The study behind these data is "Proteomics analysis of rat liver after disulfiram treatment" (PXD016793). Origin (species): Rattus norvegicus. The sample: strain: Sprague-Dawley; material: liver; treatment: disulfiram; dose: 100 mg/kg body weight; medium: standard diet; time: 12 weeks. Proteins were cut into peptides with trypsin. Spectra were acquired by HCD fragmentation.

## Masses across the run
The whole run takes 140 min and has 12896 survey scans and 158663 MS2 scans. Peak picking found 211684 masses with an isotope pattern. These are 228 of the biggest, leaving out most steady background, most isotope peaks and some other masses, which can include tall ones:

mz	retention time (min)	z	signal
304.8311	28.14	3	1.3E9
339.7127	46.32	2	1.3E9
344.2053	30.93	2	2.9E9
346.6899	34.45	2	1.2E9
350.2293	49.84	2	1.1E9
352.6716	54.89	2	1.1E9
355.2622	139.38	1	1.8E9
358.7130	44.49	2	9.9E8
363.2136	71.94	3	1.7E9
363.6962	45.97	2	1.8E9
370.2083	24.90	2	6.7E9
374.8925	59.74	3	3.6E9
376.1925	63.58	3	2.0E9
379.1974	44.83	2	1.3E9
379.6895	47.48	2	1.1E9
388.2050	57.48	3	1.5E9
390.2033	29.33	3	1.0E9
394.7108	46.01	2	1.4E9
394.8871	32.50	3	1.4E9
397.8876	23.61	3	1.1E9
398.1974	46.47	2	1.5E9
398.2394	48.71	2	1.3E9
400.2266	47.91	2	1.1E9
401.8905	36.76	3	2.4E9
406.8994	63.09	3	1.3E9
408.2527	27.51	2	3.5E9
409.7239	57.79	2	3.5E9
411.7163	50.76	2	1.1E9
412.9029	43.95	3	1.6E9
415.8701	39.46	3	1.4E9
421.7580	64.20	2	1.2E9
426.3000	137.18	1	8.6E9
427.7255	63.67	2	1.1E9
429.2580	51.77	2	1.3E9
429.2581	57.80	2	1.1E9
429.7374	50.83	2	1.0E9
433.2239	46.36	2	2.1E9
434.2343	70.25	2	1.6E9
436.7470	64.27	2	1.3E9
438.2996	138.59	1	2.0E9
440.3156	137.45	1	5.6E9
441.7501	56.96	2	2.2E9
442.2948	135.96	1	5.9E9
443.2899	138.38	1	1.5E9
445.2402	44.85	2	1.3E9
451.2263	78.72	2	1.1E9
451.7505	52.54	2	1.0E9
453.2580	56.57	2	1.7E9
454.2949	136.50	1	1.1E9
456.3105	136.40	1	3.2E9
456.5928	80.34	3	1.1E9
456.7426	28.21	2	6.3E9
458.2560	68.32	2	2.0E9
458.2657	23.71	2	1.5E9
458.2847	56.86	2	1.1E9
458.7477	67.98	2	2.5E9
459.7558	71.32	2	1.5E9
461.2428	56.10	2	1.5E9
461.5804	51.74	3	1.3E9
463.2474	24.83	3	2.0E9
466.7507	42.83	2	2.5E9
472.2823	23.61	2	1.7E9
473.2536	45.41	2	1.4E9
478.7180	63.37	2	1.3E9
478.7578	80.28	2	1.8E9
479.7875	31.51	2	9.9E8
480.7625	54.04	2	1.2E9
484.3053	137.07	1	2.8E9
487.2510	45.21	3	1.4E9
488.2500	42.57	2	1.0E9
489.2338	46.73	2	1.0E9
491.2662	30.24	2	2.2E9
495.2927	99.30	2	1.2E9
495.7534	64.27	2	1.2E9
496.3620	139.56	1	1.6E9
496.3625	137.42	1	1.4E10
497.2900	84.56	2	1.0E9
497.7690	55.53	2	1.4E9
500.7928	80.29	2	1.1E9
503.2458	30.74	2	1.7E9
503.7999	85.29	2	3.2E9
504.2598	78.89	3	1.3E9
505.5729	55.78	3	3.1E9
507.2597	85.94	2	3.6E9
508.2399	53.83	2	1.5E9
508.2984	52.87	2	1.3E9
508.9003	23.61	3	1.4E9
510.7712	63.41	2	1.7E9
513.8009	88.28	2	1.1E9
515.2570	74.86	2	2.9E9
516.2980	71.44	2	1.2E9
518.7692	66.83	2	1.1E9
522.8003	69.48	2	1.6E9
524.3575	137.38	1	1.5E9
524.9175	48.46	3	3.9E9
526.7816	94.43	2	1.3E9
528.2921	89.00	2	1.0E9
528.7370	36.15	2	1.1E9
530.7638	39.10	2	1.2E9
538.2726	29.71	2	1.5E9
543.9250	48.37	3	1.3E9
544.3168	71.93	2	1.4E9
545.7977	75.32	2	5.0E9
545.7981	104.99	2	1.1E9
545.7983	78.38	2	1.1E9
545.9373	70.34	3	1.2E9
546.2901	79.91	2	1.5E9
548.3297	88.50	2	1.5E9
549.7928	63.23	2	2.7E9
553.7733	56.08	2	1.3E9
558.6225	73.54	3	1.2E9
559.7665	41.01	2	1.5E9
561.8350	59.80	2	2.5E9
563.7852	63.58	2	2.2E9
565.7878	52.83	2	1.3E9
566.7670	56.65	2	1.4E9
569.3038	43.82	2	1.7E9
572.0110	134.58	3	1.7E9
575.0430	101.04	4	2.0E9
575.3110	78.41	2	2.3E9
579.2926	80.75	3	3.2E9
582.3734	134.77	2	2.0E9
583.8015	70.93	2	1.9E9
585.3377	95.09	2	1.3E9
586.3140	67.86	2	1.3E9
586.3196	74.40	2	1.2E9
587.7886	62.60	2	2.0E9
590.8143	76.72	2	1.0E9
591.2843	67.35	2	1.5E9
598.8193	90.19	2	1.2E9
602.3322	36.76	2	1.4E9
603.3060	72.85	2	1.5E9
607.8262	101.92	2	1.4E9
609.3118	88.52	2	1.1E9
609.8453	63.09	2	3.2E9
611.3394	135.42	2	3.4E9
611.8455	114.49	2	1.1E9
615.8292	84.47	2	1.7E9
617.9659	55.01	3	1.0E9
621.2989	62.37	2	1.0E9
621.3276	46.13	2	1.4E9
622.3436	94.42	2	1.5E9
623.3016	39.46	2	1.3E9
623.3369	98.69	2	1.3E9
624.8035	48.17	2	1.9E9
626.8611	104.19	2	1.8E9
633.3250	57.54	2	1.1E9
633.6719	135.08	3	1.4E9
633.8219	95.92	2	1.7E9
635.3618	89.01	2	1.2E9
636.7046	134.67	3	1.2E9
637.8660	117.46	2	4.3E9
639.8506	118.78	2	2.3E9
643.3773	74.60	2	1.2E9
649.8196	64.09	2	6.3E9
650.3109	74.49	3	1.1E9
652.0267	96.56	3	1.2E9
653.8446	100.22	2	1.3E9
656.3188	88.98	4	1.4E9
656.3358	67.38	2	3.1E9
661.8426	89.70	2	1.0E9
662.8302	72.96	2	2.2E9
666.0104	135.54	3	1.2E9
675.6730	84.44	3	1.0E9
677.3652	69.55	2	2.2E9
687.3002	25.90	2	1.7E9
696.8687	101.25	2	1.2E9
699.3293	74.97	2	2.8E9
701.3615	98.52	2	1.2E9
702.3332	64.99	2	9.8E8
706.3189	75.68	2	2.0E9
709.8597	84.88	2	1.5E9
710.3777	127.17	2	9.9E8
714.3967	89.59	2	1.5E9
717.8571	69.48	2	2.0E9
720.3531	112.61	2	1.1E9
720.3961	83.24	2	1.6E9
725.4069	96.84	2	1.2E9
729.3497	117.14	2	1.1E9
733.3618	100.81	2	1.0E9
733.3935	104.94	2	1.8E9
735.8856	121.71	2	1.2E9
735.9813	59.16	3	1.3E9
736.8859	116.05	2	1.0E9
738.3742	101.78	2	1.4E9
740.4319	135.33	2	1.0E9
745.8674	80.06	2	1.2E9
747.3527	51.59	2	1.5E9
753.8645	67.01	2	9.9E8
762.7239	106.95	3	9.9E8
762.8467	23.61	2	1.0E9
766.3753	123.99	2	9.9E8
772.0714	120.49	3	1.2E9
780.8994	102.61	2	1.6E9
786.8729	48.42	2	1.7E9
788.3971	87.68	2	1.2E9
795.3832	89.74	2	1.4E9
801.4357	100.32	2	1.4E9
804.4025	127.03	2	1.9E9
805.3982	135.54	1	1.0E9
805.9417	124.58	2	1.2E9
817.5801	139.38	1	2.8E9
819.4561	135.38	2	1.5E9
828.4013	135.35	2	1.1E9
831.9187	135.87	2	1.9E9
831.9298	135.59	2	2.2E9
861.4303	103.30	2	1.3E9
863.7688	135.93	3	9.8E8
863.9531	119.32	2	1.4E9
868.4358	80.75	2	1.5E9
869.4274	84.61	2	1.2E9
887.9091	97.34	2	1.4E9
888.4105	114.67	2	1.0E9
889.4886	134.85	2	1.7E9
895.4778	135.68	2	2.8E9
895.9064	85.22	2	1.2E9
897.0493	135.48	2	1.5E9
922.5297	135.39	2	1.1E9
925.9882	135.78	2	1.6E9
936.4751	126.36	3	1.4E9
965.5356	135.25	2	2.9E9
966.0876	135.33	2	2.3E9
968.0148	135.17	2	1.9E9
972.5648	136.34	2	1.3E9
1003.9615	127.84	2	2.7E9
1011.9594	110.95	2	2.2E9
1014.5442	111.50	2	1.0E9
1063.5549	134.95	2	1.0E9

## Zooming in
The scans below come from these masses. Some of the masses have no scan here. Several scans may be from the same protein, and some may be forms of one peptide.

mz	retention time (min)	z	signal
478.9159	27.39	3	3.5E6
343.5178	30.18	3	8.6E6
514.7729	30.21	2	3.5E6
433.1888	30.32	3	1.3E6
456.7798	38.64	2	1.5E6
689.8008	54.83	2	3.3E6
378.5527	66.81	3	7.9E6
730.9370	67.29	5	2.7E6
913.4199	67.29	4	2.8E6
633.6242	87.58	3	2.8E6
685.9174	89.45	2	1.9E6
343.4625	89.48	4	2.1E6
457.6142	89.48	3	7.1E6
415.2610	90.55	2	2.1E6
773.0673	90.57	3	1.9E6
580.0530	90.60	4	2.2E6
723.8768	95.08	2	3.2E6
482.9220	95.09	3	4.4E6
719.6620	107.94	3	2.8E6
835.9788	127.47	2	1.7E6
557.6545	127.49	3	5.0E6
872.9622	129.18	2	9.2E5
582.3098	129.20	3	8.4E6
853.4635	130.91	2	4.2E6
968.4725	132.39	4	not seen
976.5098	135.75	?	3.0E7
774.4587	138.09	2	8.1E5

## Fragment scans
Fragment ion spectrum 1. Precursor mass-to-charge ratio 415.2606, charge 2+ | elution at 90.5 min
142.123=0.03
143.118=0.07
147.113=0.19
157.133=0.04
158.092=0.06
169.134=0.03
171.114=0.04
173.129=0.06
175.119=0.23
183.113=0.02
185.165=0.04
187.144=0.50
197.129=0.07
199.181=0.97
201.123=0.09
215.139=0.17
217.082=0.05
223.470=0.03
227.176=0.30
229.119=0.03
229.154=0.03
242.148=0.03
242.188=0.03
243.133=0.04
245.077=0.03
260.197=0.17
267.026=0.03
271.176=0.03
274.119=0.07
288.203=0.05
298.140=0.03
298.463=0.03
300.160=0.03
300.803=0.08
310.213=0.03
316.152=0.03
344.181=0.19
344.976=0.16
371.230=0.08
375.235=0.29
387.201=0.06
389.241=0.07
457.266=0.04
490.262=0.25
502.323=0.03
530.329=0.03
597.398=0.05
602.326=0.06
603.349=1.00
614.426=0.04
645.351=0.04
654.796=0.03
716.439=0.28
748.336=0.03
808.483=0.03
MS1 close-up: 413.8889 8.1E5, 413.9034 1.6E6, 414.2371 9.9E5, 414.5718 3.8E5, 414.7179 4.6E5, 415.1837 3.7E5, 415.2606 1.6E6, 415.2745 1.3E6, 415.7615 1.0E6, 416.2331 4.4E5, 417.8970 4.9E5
Best hit: LLIDSLR
Probability correct: 85%
Other contenders: IILDSIR, probability 10%
Ion assignments for the first candidate: y1-NH3 = 158.092, SL-CO internal = 173.129, y1 = 175.119, SL-H2O internal = 183.113, a2 = 199.181, SL internal = 201.123, b2 = 227.176, ID internal = 229.119, y2-NH3 = 271.176, y2 = 288.203, IDS-H2O internal = 298.140, IDS internal = 316.152, y3 = 375.235, y4 = 490.262, y5 = 603.349, y6 = 716.439

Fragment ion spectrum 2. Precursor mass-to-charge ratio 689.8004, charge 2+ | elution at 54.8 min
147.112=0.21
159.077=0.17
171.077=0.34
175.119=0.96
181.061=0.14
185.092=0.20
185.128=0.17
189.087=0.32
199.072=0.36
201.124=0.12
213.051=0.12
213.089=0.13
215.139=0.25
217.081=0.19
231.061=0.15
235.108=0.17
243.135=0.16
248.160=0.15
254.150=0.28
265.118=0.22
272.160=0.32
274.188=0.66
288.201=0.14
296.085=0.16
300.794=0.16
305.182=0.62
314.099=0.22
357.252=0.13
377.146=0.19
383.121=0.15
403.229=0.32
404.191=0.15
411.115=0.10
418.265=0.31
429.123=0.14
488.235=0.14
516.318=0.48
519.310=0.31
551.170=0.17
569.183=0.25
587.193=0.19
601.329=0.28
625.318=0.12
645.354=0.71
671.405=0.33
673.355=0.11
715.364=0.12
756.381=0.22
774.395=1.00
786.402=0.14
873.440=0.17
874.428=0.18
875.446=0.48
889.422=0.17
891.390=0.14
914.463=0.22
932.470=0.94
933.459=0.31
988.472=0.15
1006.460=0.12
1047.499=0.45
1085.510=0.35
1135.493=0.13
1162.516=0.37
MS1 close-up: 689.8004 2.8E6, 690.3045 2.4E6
Best hit: ESDDGTEELEVR
Probability correct: 99%
Ion assignments: GT internal = 159.077, y1 = 175.119, a2 = 189.087, b2-H2O = 199.072, EL-CO internal = 215.139, b2 = 217.081, DD internal = 231.061, EL internal = 243.135, y2 = 274.188, b3-H2O = 314.099, y3 = 403.229, b4-H2O = 429.123, y4 = 516.318, b6-H2O = 587.193, y5 = 645.354, y6-H2O = 756.381, y6 = 774.395, y7 = 875.446, y8-H2O = 914.463, y8 = 932.470, y9 = 1047.499, y10 = 1162.516

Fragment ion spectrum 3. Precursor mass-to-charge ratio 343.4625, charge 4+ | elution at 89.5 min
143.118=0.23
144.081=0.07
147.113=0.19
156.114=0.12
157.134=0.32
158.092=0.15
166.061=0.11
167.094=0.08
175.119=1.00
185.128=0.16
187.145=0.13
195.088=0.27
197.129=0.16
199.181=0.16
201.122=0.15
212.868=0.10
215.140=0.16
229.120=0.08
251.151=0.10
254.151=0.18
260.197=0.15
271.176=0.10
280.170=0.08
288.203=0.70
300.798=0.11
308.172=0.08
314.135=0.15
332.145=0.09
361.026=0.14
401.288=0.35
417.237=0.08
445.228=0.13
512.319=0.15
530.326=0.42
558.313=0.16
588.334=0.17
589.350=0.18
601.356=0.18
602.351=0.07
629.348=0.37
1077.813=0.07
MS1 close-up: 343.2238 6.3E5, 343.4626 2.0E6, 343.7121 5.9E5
Best hit: ALLHGHIVELLR
Probability correct: 99%
Ion assignments: a2 = 157.134, y1-NH3 = 158.092, HG-CO internal = 167.094, y1 = 175.119, b2 = 185.128, HG internal = 195.088, VE-CO internal = 201.122, VE internal = 229.120, LH internal = 251.151, y2-NH3 = 271.176, y2 = 288.203, LHG internal = 308.172, HGH internal = 332.145, y3 = 401.288, LHGH internal = 445.228, y4-H2O = 512.319, y4 = 530.326, a6 = 601.356, b6 = 629.348

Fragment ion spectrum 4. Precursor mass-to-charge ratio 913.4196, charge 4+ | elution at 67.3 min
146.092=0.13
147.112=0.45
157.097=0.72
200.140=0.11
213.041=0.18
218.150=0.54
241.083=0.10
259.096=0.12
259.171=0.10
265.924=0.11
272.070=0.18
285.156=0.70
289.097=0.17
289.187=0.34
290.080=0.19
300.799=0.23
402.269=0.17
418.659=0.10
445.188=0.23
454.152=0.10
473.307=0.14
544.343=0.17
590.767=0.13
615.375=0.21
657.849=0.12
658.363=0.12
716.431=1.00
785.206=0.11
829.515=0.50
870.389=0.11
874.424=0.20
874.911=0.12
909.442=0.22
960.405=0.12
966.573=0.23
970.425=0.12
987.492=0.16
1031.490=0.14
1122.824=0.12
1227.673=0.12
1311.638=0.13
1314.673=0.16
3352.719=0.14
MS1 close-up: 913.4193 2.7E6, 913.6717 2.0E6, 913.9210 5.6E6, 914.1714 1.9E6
Best hit: GVQC(cam)EEEEEEKKDSGVASTEDSSSSHITAAALAAK
Probability correct: 99%
Ion assignments: y1 = 147.112, b2 = 157.097, y2-H2O = 200.140, y2 = 218.150, C(cam)E-H2O internal = 272.070, b3 = 285.156, QC(cam) internal = 289.097, y3 = 289.187, C(cam)E internal = 290.080, y4 = 402.269, b4 = 445.188, y5 = 473.307, y6 = 544.343, y7 = 615.375, y14^2 = 657.849, y8 = 716.431, y9 = 829.515, y19^2 = 909.442, y10 = 966.573, y21^2 = 987.492, y13 = 1227.673

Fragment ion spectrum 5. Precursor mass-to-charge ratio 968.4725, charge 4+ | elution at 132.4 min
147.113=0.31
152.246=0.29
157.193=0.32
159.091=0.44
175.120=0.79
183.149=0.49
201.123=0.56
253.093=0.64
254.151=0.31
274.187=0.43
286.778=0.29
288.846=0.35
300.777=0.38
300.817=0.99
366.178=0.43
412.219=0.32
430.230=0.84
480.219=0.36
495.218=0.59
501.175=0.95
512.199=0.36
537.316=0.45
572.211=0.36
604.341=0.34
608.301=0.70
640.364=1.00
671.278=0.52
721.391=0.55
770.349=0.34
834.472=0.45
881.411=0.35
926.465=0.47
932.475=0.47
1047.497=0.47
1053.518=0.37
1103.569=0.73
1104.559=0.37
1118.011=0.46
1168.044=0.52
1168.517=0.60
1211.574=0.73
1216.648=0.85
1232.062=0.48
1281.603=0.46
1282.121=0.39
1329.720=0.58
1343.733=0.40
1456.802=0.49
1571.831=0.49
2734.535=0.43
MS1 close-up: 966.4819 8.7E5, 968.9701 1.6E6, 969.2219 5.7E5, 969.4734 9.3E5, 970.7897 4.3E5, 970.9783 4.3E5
Against scan 2, the neutral mass is about 2492.27 Da heavier. Shared peaks include that scan's y1, y2, y8 and y9.
Best hit: VTTGAPIPC(cam)GADAVVQVEDTELIRESDDGTEELEVR
Probability correct: 90%
Ion assignments: y1 = 175.120, b2 = 201.123, y2 = 274.187, b5-H2O = 412.219, b5 = 430.230, PC(cam)GAD internal = 501.175, PC(cam)GADA internal = 572.211, b7 = 640.364, y8 = 932.475, y9 = 1047.497, y19^2 = 1118.011, b13 = 1211.574

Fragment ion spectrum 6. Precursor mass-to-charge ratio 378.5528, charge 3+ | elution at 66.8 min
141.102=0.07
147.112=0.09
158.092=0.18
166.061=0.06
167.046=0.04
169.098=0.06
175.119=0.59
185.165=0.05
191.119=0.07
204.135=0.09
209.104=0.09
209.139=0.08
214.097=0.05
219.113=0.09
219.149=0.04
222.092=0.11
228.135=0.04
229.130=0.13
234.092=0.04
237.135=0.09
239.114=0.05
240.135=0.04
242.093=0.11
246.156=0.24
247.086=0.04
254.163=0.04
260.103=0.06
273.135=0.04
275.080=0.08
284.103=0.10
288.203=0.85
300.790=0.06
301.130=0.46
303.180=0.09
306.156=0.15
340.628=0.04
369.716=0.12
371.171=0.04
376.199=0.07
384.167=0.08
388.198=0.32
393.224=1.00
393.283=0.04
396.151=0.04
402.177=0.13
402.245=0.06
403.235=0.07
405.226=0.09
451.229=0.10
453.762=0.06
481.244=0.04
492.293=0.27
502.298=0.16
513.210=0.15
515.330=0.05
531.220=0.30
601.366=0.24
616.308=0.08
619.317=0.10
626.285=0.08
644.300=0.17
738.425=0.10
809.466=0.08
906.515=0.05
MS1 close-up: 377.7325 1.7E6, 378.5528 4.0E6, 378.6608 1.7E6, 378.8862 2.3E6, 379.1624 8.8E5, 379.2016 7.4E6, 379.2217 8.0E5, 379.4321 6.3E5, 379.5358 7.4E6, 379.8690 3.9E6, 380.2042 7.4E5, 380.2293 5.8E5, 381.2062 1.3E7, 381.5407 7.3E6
Best hit: VQAPPNVVGPR
Probability correct: 40%
Other contenders: M(ox)ILKIDDIR via the M+1 peak, probability 5%
Ion assignments for the first candidate: y1-NH3 = 158.092, y1 = 175.119, b2 = 228.135, y2-H2O = 254.163, y7^2 = 369.716, y9^2 = 453.762, y7 = 738.425, y9 = 906.515
Probably co-isolated: YHTEIVFAR [z=3] - y2 = 246.156, b2 = 301.130, y3 = 393.224, b3 = 402.177, y4 = 492.293, b4 = 531.220, b5 = 644.300

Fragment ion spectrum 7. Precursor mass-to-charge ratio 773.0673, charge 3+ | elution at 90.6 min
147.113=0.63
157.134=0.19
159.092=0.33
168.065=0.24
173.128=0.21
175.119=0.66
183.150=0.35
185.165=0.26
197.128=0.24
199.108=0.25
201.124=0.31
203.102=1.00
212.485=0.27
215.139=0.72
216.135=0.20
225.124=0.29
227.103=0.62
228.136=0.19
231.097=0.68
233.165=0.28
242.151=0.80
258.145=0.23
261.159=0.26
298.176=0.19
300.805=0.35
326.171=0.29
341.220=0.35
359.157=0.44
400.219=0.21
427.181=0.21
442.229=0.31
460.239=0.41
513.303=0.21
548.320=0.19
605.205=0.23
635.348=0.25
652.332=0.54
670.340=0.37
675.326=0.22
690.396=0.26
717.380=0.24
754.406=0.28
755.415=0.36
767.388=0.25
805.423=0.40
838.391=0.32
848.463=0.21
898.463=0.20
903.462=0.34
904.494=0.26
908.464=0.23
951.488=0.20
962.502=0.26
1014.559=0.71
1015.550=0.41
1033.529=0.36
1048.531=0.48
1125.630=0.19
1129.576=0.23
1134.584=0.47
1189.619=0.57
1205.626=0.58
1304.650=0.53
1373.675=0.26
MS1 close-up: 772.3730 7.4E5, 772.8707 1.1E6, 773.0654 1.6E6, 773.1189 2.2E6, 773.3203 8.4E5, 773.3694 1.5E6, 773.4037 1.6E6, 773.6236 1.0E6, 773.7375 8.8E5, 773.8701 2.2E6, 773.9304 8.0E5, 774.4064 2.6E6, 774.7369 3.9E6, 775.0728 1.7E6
Best hit: TEQYVELHKGEVVDVM(ox)VIGR
Probability correct: 90%
Ion assignments: y1 = 175.119, a2 = 203.102, b2 = 231.097, b3 = 359.157, y6 = 690.396, p-NH3^3 = 767.388, y7 = 805.423, y8 = 904.494, y11-CH4SO = 1125.630, y11 = 1189.619

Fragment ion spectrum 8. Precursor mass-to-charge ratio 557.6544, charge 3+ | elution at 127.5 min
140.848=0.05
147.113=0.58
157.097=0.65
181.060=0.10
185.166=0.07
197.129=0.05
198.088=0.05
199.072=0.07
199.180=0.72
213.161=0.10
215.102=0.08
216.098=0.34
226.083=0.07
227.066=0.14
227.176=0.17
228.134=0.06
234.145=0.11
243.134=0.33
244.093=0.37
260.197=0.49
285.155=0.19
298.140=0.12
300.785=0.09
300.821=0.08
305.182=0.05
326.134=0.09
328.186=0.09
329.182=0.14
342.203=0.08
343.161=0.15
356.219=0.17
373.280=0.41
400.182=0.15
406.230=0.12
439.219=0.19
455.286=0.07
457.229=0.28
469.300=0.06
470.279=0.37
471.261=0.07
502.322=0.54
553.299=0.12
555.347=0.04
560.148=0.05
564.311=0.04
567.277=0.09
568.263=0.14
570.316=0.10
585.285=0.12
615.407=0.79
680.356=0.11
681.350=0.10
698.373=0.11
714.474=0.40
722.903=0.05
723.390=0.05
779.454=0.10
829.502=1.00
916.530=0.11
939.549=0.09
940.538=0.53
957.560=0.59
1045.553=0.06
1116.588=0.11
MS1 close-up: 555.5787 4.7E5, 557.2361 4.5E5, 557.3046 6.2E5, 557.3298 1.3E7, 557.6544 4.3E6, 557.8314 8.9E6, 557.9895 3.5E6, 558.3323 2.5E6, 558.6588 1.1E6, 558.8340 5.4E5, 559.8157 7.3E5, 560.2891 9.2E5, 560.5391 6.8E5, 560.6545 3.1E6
Best hit: LITNLAEHILFTASK
Probability correct: 99%
Ion assignments: y1 = 147.113, a2 = 199.180, b2 = 227.176, y2 = 234.145, y3 = 305.182, y4 = 406.230, y5 = 553.299, b5 = 555.347, y13^2 = 722.903, y7 = 779.454, y8 = 916.530, y9 = 1045.553, y10 = 1116.588
Probably co-isolated: GVQDVLEILK [z=2] - b2 = 157.097, y2 = 260.197, b3 = 285.155, y3 = 373.280, b4 = 400.182, y4 = 502.322, y5 = 615.407, y6 = 714.474, y7 = 829.502, y8 = 957.560

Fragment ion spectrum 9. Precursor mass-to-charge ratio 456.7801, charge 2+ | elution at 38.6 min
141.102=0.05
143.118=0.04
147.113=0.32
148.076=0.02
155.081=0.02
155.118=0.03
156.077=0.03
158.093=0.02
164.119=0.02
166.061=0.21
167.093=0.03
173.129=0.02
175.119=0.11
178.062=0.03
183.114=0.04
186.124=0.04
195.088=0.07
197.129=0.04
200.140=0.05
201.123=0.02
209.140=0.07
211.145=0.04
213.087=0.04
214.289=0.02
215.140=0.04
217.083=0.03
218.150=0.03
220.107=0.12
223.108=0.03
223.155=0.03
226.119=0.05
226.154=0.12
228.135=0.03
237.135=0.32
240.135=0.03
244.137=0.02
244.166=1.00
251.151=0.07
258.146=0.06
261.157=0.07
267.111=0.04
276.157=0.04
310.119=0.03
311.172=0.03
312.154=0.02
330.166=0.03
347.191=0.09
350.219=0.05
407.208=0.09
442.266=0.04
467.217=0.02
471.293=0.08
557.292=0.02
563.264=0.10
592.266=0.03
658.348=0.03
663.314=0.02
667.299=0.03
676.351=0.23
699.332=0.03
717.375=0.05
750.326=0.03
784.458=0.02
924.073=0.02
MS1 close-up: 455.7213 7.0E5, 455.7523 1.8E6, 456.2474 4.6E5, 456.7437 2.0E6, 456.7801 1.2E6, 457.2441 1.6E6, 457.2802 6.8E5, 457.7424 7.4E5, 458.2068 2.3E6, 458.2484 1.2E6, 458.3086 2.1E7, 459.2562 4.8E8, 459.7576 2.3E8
Best hit: KAEIPINK
Probability correct: 90%
Ion assignments: y1 = 147.113, b2-NH3 = 183.114, b2 = 200.140, y2 = 261.157, b3-H2O = 311.172, b3-NH3 = 312.154, b4 = 442.266, y4 = 471.293, y7 = 784.458

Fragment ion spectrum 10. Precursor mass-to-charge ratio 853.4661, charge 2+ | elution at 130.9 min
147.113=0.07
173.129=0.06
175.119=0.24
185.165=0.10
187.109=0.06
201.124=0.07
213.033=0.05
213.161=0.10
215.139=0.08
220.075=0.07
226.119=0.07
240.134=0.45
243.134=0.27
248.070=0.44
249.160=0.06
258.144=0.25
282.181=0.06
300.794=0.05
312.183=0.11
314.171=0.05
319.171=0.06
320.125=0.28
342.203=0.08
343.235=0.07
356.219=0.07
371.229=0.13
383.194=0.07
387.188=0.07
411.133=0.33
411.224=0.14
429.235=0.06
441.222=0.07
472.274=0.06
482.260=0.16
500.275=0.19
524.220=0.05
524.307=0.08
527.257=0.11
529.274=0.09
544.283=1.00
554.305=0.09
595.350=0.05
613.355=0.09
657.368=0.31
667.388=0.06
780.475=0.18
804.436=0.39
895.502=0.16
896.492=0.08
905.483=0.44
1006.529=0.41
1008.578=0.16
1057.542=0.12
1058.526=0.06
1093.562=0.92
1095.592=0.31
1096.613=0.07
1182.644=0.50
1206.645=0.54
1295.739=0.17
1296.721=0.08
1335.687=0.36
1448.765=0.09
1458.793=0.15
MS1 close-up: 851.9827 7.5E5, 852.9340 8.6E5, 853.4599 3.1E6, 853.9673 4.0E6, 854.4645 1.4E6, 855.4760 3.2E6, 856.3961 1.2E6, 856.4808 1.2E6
Best hit: ASVLELSTTFLPQGSR
Probability correct: 90%
Ion assignments: LS-CO internal = 173.129, y1 = 175.119, VL-CO internal = 185.165, SV internal = 187.109, LS internal = 201.124, VL internal = 213.161, LE-CO internal = 215.139, PQ internal = 226.119, b3-H2O = 240.134, LE internal = 243.134, b3 = 258.144, y3 = 319.171, VLE internal = 342.203, a4 = 343.235, LEL internal = 356.219, b4 = 371.229, SVLE internal = 429.235, a5 = 472.274, b5-H2O = 482.260, b5 = 500.275, y5-NH3 = 527.257, y5 = 544.283, b6-H2O = 595.350, b6 = 613.355, y6 = 657.368, y7 = 804.436, y8 = 905.483, y9 = 1006.529, y10 = 1093.562, y11 = 1206.645, y12 = 1335.687, y13 = 1448.765
Probably co-isolated: SC(cam)YLSSLDLLLEHR [z=2] - b2 = 248.070, b3 = 411.133, y3 = 441.222, b4 = 524.220, y4 = 554.305, y5 = 667.388, y6 = 780.475, y7 = 895.502, y8 = 1008.578, y10 = 1182.644, y12 = 1458.793

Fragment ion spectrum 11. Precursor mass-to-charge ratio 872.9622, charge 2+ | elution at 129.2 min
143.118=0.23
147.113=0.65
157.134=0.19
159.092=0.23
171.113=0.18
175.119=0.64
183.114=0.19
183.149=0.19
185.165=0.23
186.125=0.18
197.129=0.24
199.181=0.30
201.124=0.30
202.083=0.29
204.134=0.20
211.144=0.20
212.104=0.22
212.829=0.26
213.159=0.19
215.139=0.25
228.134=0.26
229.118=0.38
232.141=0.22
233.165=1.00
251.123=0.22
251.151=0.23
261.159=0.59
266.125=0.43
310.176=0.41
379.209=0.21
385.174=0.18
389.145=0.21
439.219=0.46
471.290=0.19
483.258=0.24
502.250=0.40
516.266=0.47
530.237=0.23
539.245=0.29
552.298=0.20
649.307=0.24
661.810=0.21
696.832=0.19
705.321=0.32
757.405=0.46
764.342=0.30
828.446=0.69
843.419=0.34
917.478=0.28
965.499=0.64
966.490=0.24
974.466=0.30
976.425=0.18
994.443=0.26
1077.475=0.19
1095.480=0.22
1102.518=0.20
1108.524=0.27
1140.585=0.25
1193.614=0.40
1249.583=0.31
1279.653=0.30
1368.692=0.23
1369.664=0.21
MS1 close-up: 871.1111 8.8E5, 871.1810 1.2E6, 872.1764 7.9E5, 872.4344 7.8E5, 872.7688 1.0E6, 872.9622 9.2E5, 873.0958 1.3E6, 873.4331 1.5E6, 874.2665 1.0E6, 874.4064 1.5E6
Best hit: (pyro)-QVLDIDLHAQIHFGR
Probability correct: 99%
Ion assignments: y1 = 175.119, a2 = 183.114, y2 = 232.141, y3 = 379.209, b4 = 439.219, y8^2 = 483.258, y4 = 516.266, b5 = 552.298, y6 = 757.405, y7 = 828.446, b8 = 917.478, y8 = 965.499, y10 = 1193.614

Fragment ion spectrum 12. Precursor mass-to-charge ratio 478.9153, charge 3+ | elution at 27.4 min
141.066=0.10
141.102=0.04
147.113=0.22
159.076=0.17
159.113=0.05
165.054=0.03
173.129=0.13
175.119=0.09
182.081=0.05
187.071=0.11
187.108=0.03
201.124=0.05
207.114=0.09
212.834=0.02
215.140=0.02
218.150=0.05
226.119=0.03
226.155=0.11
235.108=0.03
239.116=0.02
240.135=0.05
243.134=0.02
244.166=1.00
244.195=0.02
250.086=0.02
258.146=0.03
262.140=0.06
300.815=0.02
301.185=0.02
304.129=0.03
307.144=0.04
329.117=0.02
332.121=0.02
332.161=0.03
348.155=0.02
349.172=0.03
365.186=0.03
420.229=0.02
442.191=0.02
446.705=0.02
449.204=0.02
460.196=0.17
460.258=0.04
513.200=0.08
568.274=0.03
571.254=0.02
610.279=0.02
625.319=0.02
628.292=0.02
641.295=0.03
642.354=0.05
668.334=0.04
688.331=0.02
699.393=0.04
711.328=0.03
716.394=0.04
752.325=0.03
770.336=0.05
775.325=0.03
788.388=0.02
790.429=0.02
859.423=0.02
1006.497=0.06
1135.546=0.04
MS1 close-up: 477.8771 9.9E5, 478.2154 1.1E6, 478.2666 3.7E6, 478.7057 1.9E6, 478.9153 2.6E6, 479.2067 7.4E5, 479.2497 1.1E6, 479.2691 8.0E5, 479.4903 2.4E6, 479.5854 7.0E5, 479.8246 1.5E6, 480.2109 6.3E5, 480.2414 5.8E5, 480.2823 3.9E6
Best hit: VSIESEEKEKEK
Probability correct: 90%
Ion assignments: y1 = 147.113, a2 = 159.113, b2 = 187.108, y2-H2O = 258.146, y9^2 = 568.274, y11^2 = 668.334, y6 = 790.429, y8 = 1006.497, y9 = 1135.546
Probably co-isolated: GEEKPSM(ox)Y [z=2] - y1 = 182.081, b2 = 187.071, y2 = 329.117, y4 = 513.200, b6 = 628.292, y5 = 641.295, y6 = 770.336, b7 = 775.325

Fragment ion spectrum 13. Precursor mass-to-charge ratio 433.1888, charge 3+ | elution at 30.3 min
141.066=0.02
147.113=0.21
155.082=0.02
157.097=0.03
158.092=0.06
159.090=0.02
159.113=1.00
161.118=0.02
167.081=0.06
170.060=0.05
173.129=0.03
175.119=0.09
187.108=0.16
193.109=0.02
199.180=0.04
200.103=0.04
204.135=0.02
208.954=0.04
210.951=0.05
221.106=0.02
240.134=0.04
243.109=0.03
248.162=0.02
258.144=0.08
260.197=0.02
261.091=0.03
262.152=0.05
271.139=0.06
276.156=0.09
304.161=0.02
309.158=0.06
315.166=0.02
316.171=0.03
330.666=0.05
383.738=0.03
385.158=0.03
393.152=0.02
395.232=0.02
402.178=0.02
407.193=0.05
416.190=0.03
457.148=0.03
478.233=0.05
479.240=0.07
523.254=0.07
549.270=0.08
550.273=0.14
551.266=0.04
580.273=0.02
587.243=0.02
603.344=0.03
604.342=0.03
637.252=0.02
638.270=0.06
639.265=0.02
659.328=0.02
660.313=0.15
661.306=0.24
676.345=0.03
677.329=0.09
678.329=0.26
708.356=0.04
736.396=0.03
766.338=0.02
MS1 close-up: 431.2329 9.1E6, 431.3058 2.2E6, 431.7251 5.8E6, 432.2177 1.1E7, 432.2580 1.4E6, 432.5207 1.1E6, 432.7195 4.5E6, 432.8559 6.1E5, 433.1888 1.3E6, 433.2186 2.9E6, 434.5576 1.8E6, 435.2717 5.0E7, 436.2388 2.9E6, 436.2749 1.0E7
Best hit: unknown
Some peaks fit a peptide that may have been co-isolated: SVQAAMEK [z=2] - y1 = 147.113, b2 = 187.108, y2 = 276.156, b3 = 315.166, y3 = 407.193, y4 = 478.233, y5 = 549.270, y6 = 677.329

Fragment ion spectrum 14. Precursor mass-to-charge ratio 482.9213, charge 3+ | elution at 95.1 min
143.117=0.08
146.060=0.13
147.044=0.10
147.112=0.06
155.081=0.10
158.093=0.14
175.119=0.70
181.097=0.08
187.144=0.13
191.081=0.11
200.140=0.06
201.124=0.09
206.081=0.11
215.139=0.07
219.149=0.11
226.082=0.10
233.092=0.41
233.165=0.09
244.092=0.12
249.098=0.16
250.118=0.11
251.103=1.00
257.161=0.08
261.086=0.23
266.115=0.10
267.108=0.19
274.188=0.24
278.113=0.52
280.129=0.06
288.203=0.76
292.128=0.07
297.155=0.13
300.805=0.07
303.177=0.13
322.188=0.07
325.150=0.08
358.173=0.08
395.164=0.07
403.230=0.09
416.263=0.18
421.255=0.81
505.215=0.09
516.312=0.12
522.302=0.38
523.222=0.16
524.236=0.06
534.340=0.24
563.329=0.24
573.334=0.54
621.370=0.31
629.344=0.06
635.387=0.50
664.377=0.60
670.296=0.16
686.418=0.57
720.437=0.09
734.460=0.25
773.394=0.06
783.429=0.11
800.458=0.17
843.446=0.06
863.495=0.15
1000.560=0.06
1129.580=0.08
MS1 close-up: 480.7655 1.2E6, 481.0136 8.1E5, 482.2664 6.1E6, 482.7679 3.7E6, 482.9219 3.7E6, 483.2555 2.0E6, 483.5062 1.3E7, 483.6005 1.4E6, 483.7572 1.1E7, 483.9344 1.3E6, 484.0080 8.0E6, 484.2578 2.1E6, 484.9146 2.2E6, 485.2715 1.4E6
Best hit: EHQQFITFLQR
Probability correct: 99%
Ion assignments: y1-NH3 = 158.093, y1 = 175.119, b2-H2O = 249.098, b2 = 267.108, y2 = 303.177, b3 = 395.164, y3 = 416.263, b4-H2O = 505.215, b4 = 523.222, y4 = 563.329, y5 = 664.377, b5 = 670.296
Probably co-isolated: YNLGLDLR [z=2] - b2 = 278.113, y2 = 288.203, y3 = 403.230, y4 = 516.312, y5 = 573.334, y6 = 686.418, y7 = 800.458

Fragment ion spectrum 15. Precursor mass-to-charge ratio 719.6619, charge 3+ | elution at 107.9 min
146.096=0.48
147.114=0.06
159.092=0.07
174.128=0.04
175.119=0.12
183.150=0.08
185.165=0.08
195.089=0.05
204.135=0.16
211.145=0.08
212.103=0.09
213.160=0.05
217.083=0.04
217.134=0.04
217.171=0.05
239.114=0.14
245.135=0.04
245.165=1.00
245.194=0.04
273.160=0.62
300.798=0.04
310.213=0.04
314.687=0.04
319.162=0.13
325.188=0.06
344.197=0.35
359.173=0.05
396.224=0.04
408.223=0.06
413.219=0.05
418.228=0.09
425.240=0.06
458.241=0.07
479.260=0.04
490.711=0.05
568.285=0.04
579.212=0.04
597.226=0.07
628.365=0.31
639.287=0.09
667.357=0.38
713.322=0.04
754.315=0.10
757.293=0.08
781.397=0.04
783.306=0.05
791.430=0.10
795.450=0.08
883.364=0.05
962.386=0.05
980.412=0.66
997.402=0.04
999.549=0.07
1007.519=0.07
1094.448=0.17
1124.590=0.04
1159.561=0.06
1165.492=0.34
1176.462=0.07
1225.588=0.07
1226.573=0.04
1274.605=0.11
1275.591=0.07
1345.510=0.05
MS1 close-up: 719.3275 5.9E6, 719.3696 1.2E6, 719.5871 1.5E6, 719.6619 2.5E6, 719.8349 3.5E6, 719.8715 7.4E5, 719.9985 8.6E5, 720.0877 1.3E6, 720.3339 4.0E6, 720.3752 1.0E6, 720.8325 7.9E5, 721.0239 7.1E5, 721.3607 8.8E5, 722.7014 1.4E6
Best hit: HTNEDWVDC(cam)GFKPTFFR via the M+1 peak
Probability correct: 99%
Ion assignments: W immonium = 159.092, y1 = 175.119, b2 = 239.114, b9^2 = 579.212, b5 = 597.226, y5 = 667.357, p-H2O^3 = 713.322, b6 = 783.306, y6 = 795.450, b8 = 997.402, y8 = 999.549, y9 = 1159.561, y10 = 1274.605

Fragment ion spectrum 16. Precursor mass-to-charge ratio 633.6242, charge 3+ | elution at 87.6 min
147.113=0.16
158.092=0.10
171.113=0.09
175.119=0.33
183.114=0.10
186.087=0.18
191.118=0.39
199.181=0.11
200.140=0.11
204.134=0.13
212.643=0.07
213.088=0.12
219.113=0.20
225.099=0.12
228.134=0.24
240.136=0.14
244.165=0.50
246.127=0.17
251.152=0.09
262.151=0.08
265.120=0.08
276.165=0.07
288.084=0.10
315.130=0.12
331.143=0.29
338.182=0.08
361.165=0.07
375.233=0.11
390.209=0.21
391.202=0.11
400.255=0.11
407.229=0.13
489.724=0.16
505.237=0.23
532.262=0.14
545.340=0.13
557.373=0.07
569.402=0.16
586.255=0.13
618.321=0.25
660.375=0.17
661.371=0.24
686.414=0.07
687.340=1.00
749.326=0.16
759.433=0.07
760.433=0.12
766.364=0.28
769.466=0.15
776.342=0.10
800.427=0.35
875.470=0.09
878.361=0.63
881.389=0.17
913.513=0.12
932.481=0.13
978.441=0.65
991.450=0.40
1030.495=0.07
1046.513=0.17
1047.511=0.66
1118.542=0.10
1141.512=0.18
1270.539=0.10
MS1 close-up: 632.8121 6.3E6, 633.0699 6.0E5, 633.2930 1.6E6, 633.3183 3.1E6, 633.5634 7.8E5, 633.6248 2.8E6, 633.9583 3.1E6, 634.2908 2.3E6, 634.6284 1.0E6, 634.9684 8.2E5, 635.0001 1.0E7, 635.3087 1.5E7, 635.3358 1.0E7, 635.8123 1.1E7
Best hit: LGC(cam)INAEYPDSFGHYR
Probability correct: 99%
Ion assignments: y1-NH3 = 158.092, b2 = 171.113, y1 = 175.119, NAE internal = 315.130, b3 = 331.143, y2 = 338.182, y8^2 = 489.724, y4 = 532.262, y6 = 766.364, y13-NH3^2 = 776.342, y7 = 881.389, y8 = 978.441, y9 = 1141.512, y10 = 1270.539
Probably co-isolated: FADGDVDAVLSR [z=2] - b2 = 219.113, y2 = 262.151, y3 = 375.233, y5 = 545.340, y7 = 759.433, y10 = 1046.513

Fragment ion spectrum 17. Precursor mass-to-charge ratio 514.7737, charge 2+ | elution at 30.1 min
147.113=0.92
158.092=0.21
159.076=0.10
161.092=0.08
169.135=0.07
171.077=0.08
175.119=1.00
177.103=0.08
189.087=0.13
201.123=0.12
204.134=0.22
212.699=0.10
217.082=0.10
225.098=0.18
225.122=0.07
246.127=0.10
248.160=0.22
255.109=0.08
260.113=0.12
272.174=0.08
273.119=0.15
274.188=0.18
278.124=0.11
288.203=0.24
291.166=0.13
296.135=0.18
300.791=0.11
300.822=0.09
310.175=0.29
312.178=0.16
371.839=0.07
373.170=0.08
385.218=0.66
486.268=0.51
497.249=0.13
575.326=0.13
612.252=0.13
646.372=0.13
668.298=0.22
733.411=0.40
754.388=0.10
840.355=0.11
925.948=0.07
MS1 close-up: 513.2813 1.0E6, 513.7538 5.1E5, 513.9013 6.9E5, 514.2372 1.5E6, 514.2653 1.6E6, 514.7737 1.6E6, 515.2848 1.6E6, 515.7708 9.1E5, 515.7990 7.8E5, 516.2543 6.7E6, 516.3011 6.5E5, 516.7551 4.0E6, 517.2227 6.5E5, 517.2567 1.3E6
Best hit: ASHSAVDITK
Probability correct: 85%
Ion assignments: y1 = 147.113, b2 = 159.076, y2 = 248.160, b3-H2O = 278.124, b3 = 296.135, SAVD internal = 373.170, y6 = 646.372, b7 = 668.298, y7 = 733.411

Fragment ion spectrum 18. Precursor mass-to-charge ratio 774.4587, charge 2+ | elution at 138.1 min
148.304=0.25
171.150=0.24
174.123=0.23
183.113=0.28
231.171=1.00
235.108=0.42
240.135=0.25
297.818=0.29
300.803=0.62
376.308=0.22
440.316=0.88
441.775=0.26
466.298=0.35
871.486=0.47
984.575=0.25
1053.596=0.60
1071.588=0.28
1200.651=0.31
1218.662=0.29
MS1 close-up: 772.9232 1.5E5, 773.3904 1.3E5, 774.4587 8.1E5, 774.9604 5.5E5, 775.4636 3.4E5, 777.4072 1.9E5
Best hit: (pyro)-QKLLEYILSFVVL
Probability correct: 99%
Ion assignments: y2 = 231.171, SF internal = 235.108, b2 = 240.135, b4 = 466.298, b7 = 871.486, b8 = 984.575, b9-H2O = 1053.596, b9 = 1071.588, b10-H2O = 1200.651, b10 = 1218.662

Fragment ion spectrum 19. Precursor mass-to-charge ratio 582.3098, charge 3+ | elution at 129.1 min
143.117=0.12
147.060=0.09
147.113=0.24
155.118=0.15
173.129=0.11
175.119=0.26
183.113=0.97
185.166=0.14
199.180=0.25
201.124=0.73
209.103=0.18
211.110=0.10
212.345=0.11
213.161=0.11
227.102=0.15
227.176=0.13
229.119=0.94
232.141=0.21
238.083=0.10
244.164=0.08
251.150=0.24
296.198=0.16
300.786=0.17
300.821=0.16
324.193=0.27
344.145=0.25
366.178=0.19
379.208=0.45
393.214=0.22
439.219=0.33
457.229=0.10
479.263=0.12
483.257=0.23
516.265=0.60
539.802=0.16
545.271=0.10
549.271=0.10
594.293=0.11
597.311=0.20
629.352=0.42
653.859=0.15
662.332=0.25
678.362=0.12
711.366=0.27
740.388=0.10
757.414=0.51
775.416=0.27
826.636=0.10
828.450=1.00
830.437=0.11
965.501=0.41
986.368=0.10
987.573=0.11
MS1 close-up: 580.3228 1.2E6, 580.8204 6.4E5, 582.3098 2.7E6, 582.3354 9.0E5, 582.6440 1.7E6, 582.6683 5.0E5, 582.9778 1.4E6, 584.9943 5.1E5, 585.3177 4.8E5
Same neutral mass as scan 11, at another charge and at about the same time. Shared peaks include scan 11's y1, y2, y3, y4, y6, y7, y8 and y8^2.
Best hit: (pyro)-QVLDIDLHAQIHFGR
Probability correct: 99%
Ion assignments: y1 = 175.119, a2 = 183.113, VL-CO internal = 185.166, LD-CO internal = 201.124, HA internal = 209.103, b2 = 211.110, VL internal = 213.161, LD internal = 229.119, y2 = 232.141, LH internal = 251.150, a3 = 296.198, b3 = 324.193, DID internal = 344.145, DLH internal = 366.178, y3 = 379.208, b4 = 439.219, LDID internal = 457.229, IDLH internal = 479.263, y8^2 = 483.257, y4 = 516.265, y9^2 = 539.802, y10^2 = 597.311, y5 = 629.352, y11^2 = 653.859, y12^2 = 711.366, y6-NH3 = 740.388, y6 = 757.414, y7 = 828.450, y8 = 965.501

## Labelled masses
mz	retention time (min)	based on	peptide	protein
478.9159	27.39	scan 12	VSIESEEKEKEK	Ate1
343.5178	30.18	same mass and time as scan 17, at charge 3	ASHSAVDITK	Gphn
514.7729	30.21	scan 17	ASHSAVDITK	Gphn
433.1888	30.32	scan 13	unknown	-
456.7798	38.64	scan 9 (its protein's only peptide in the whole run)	KAEIPINK	Mtus1 (rests on one peptide)
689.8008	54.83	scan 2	ESDDGTEELEVR	Gphn
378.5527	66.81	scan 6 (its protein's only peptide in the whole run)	VQAPPNVVGPR (only a guess)	Hmcn2, if the peptide is right (rests on one peptide)
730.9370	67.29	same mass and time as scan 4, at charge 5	GVQC(cam)EEEEEEKKDSGVASTEDSSSSHITAAALAAK	Gphn
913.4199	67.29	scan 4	GVQC(cam)EEEEEEKKDSGVASTEDSSSSHITAAALAAK	Gphn
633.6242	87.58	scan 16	LGC(cam)INAEYPDSFGHYR	Mgat2
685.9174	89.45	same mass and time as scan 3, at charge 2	ALLHGHIVELLR	Gpam
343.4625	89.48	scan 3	ALLHGHIVELLR	Gpam
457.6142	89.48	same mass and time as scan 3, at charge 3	ALLHGHIVELLR	Gpam
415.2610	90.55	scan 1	LLIDSLR	Mgat2
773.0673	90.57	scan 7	TEQYVELHKGEVVDVM(ox)VIGR	Gphn
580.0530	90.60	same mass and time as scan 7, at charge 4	TEQYVELHKGEVVDVM(ox)VIGR	Gphn
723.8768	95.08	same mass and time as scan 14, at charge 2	EHQQFITFLQR	Gpam
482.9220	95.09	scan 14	EHQQFITFLQR	Gpam
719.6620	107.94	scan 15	HTNEDWVDC(cam)GFKPTFFR via the M+1 peak	Gpam
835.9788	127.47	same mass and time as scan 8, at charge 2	LITNLAEHILFTASK	a variant or close relative of Gpam
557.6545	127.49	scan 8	LITNLAEHILFTASK	a variant or close relative of Gpam
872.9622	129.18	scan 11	(pyro)-QVLDIDLHAQIHFGR	Gphn
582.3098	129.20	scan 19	(pyro)-QVLDIDLHAQIHFGR	Gphn
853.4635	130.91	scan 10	ASVLELSTTFLPQGSR	Gpam
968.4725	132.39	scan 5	VTTGAPIPC(cam)GADAVVQVEDTELIRESDDGTEELEVR	Gphn
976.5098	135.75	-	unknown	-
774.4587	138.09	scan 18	(pyro)-QKLLEYILSFVVL	Gpam

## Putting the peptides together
- Scans 1 and 16: 2 peptides of Alpha-1,6-mannosyl-glycoprotein 2-beta-N-acetylglucosaminyltransferase (Mgat2, Q09326). These scans cover residues 128-134 and 203-218 of its 442 residues.
- Scans 2, 4, 5, 7, 11, 17 and 19: 6 peptides of Gephyrin (Gphn, Q03555). These scans cover residues 222-256, 334-343, 443-478, 616-630 and 748-767 of its 768 residues.
- Scans 3, 8, 10, 14, 15 and 18: 6 peptides of Glycerol-3-phosphate acyltransferase 1, mitochondrial (Gpam, P97564) or of its close relatives.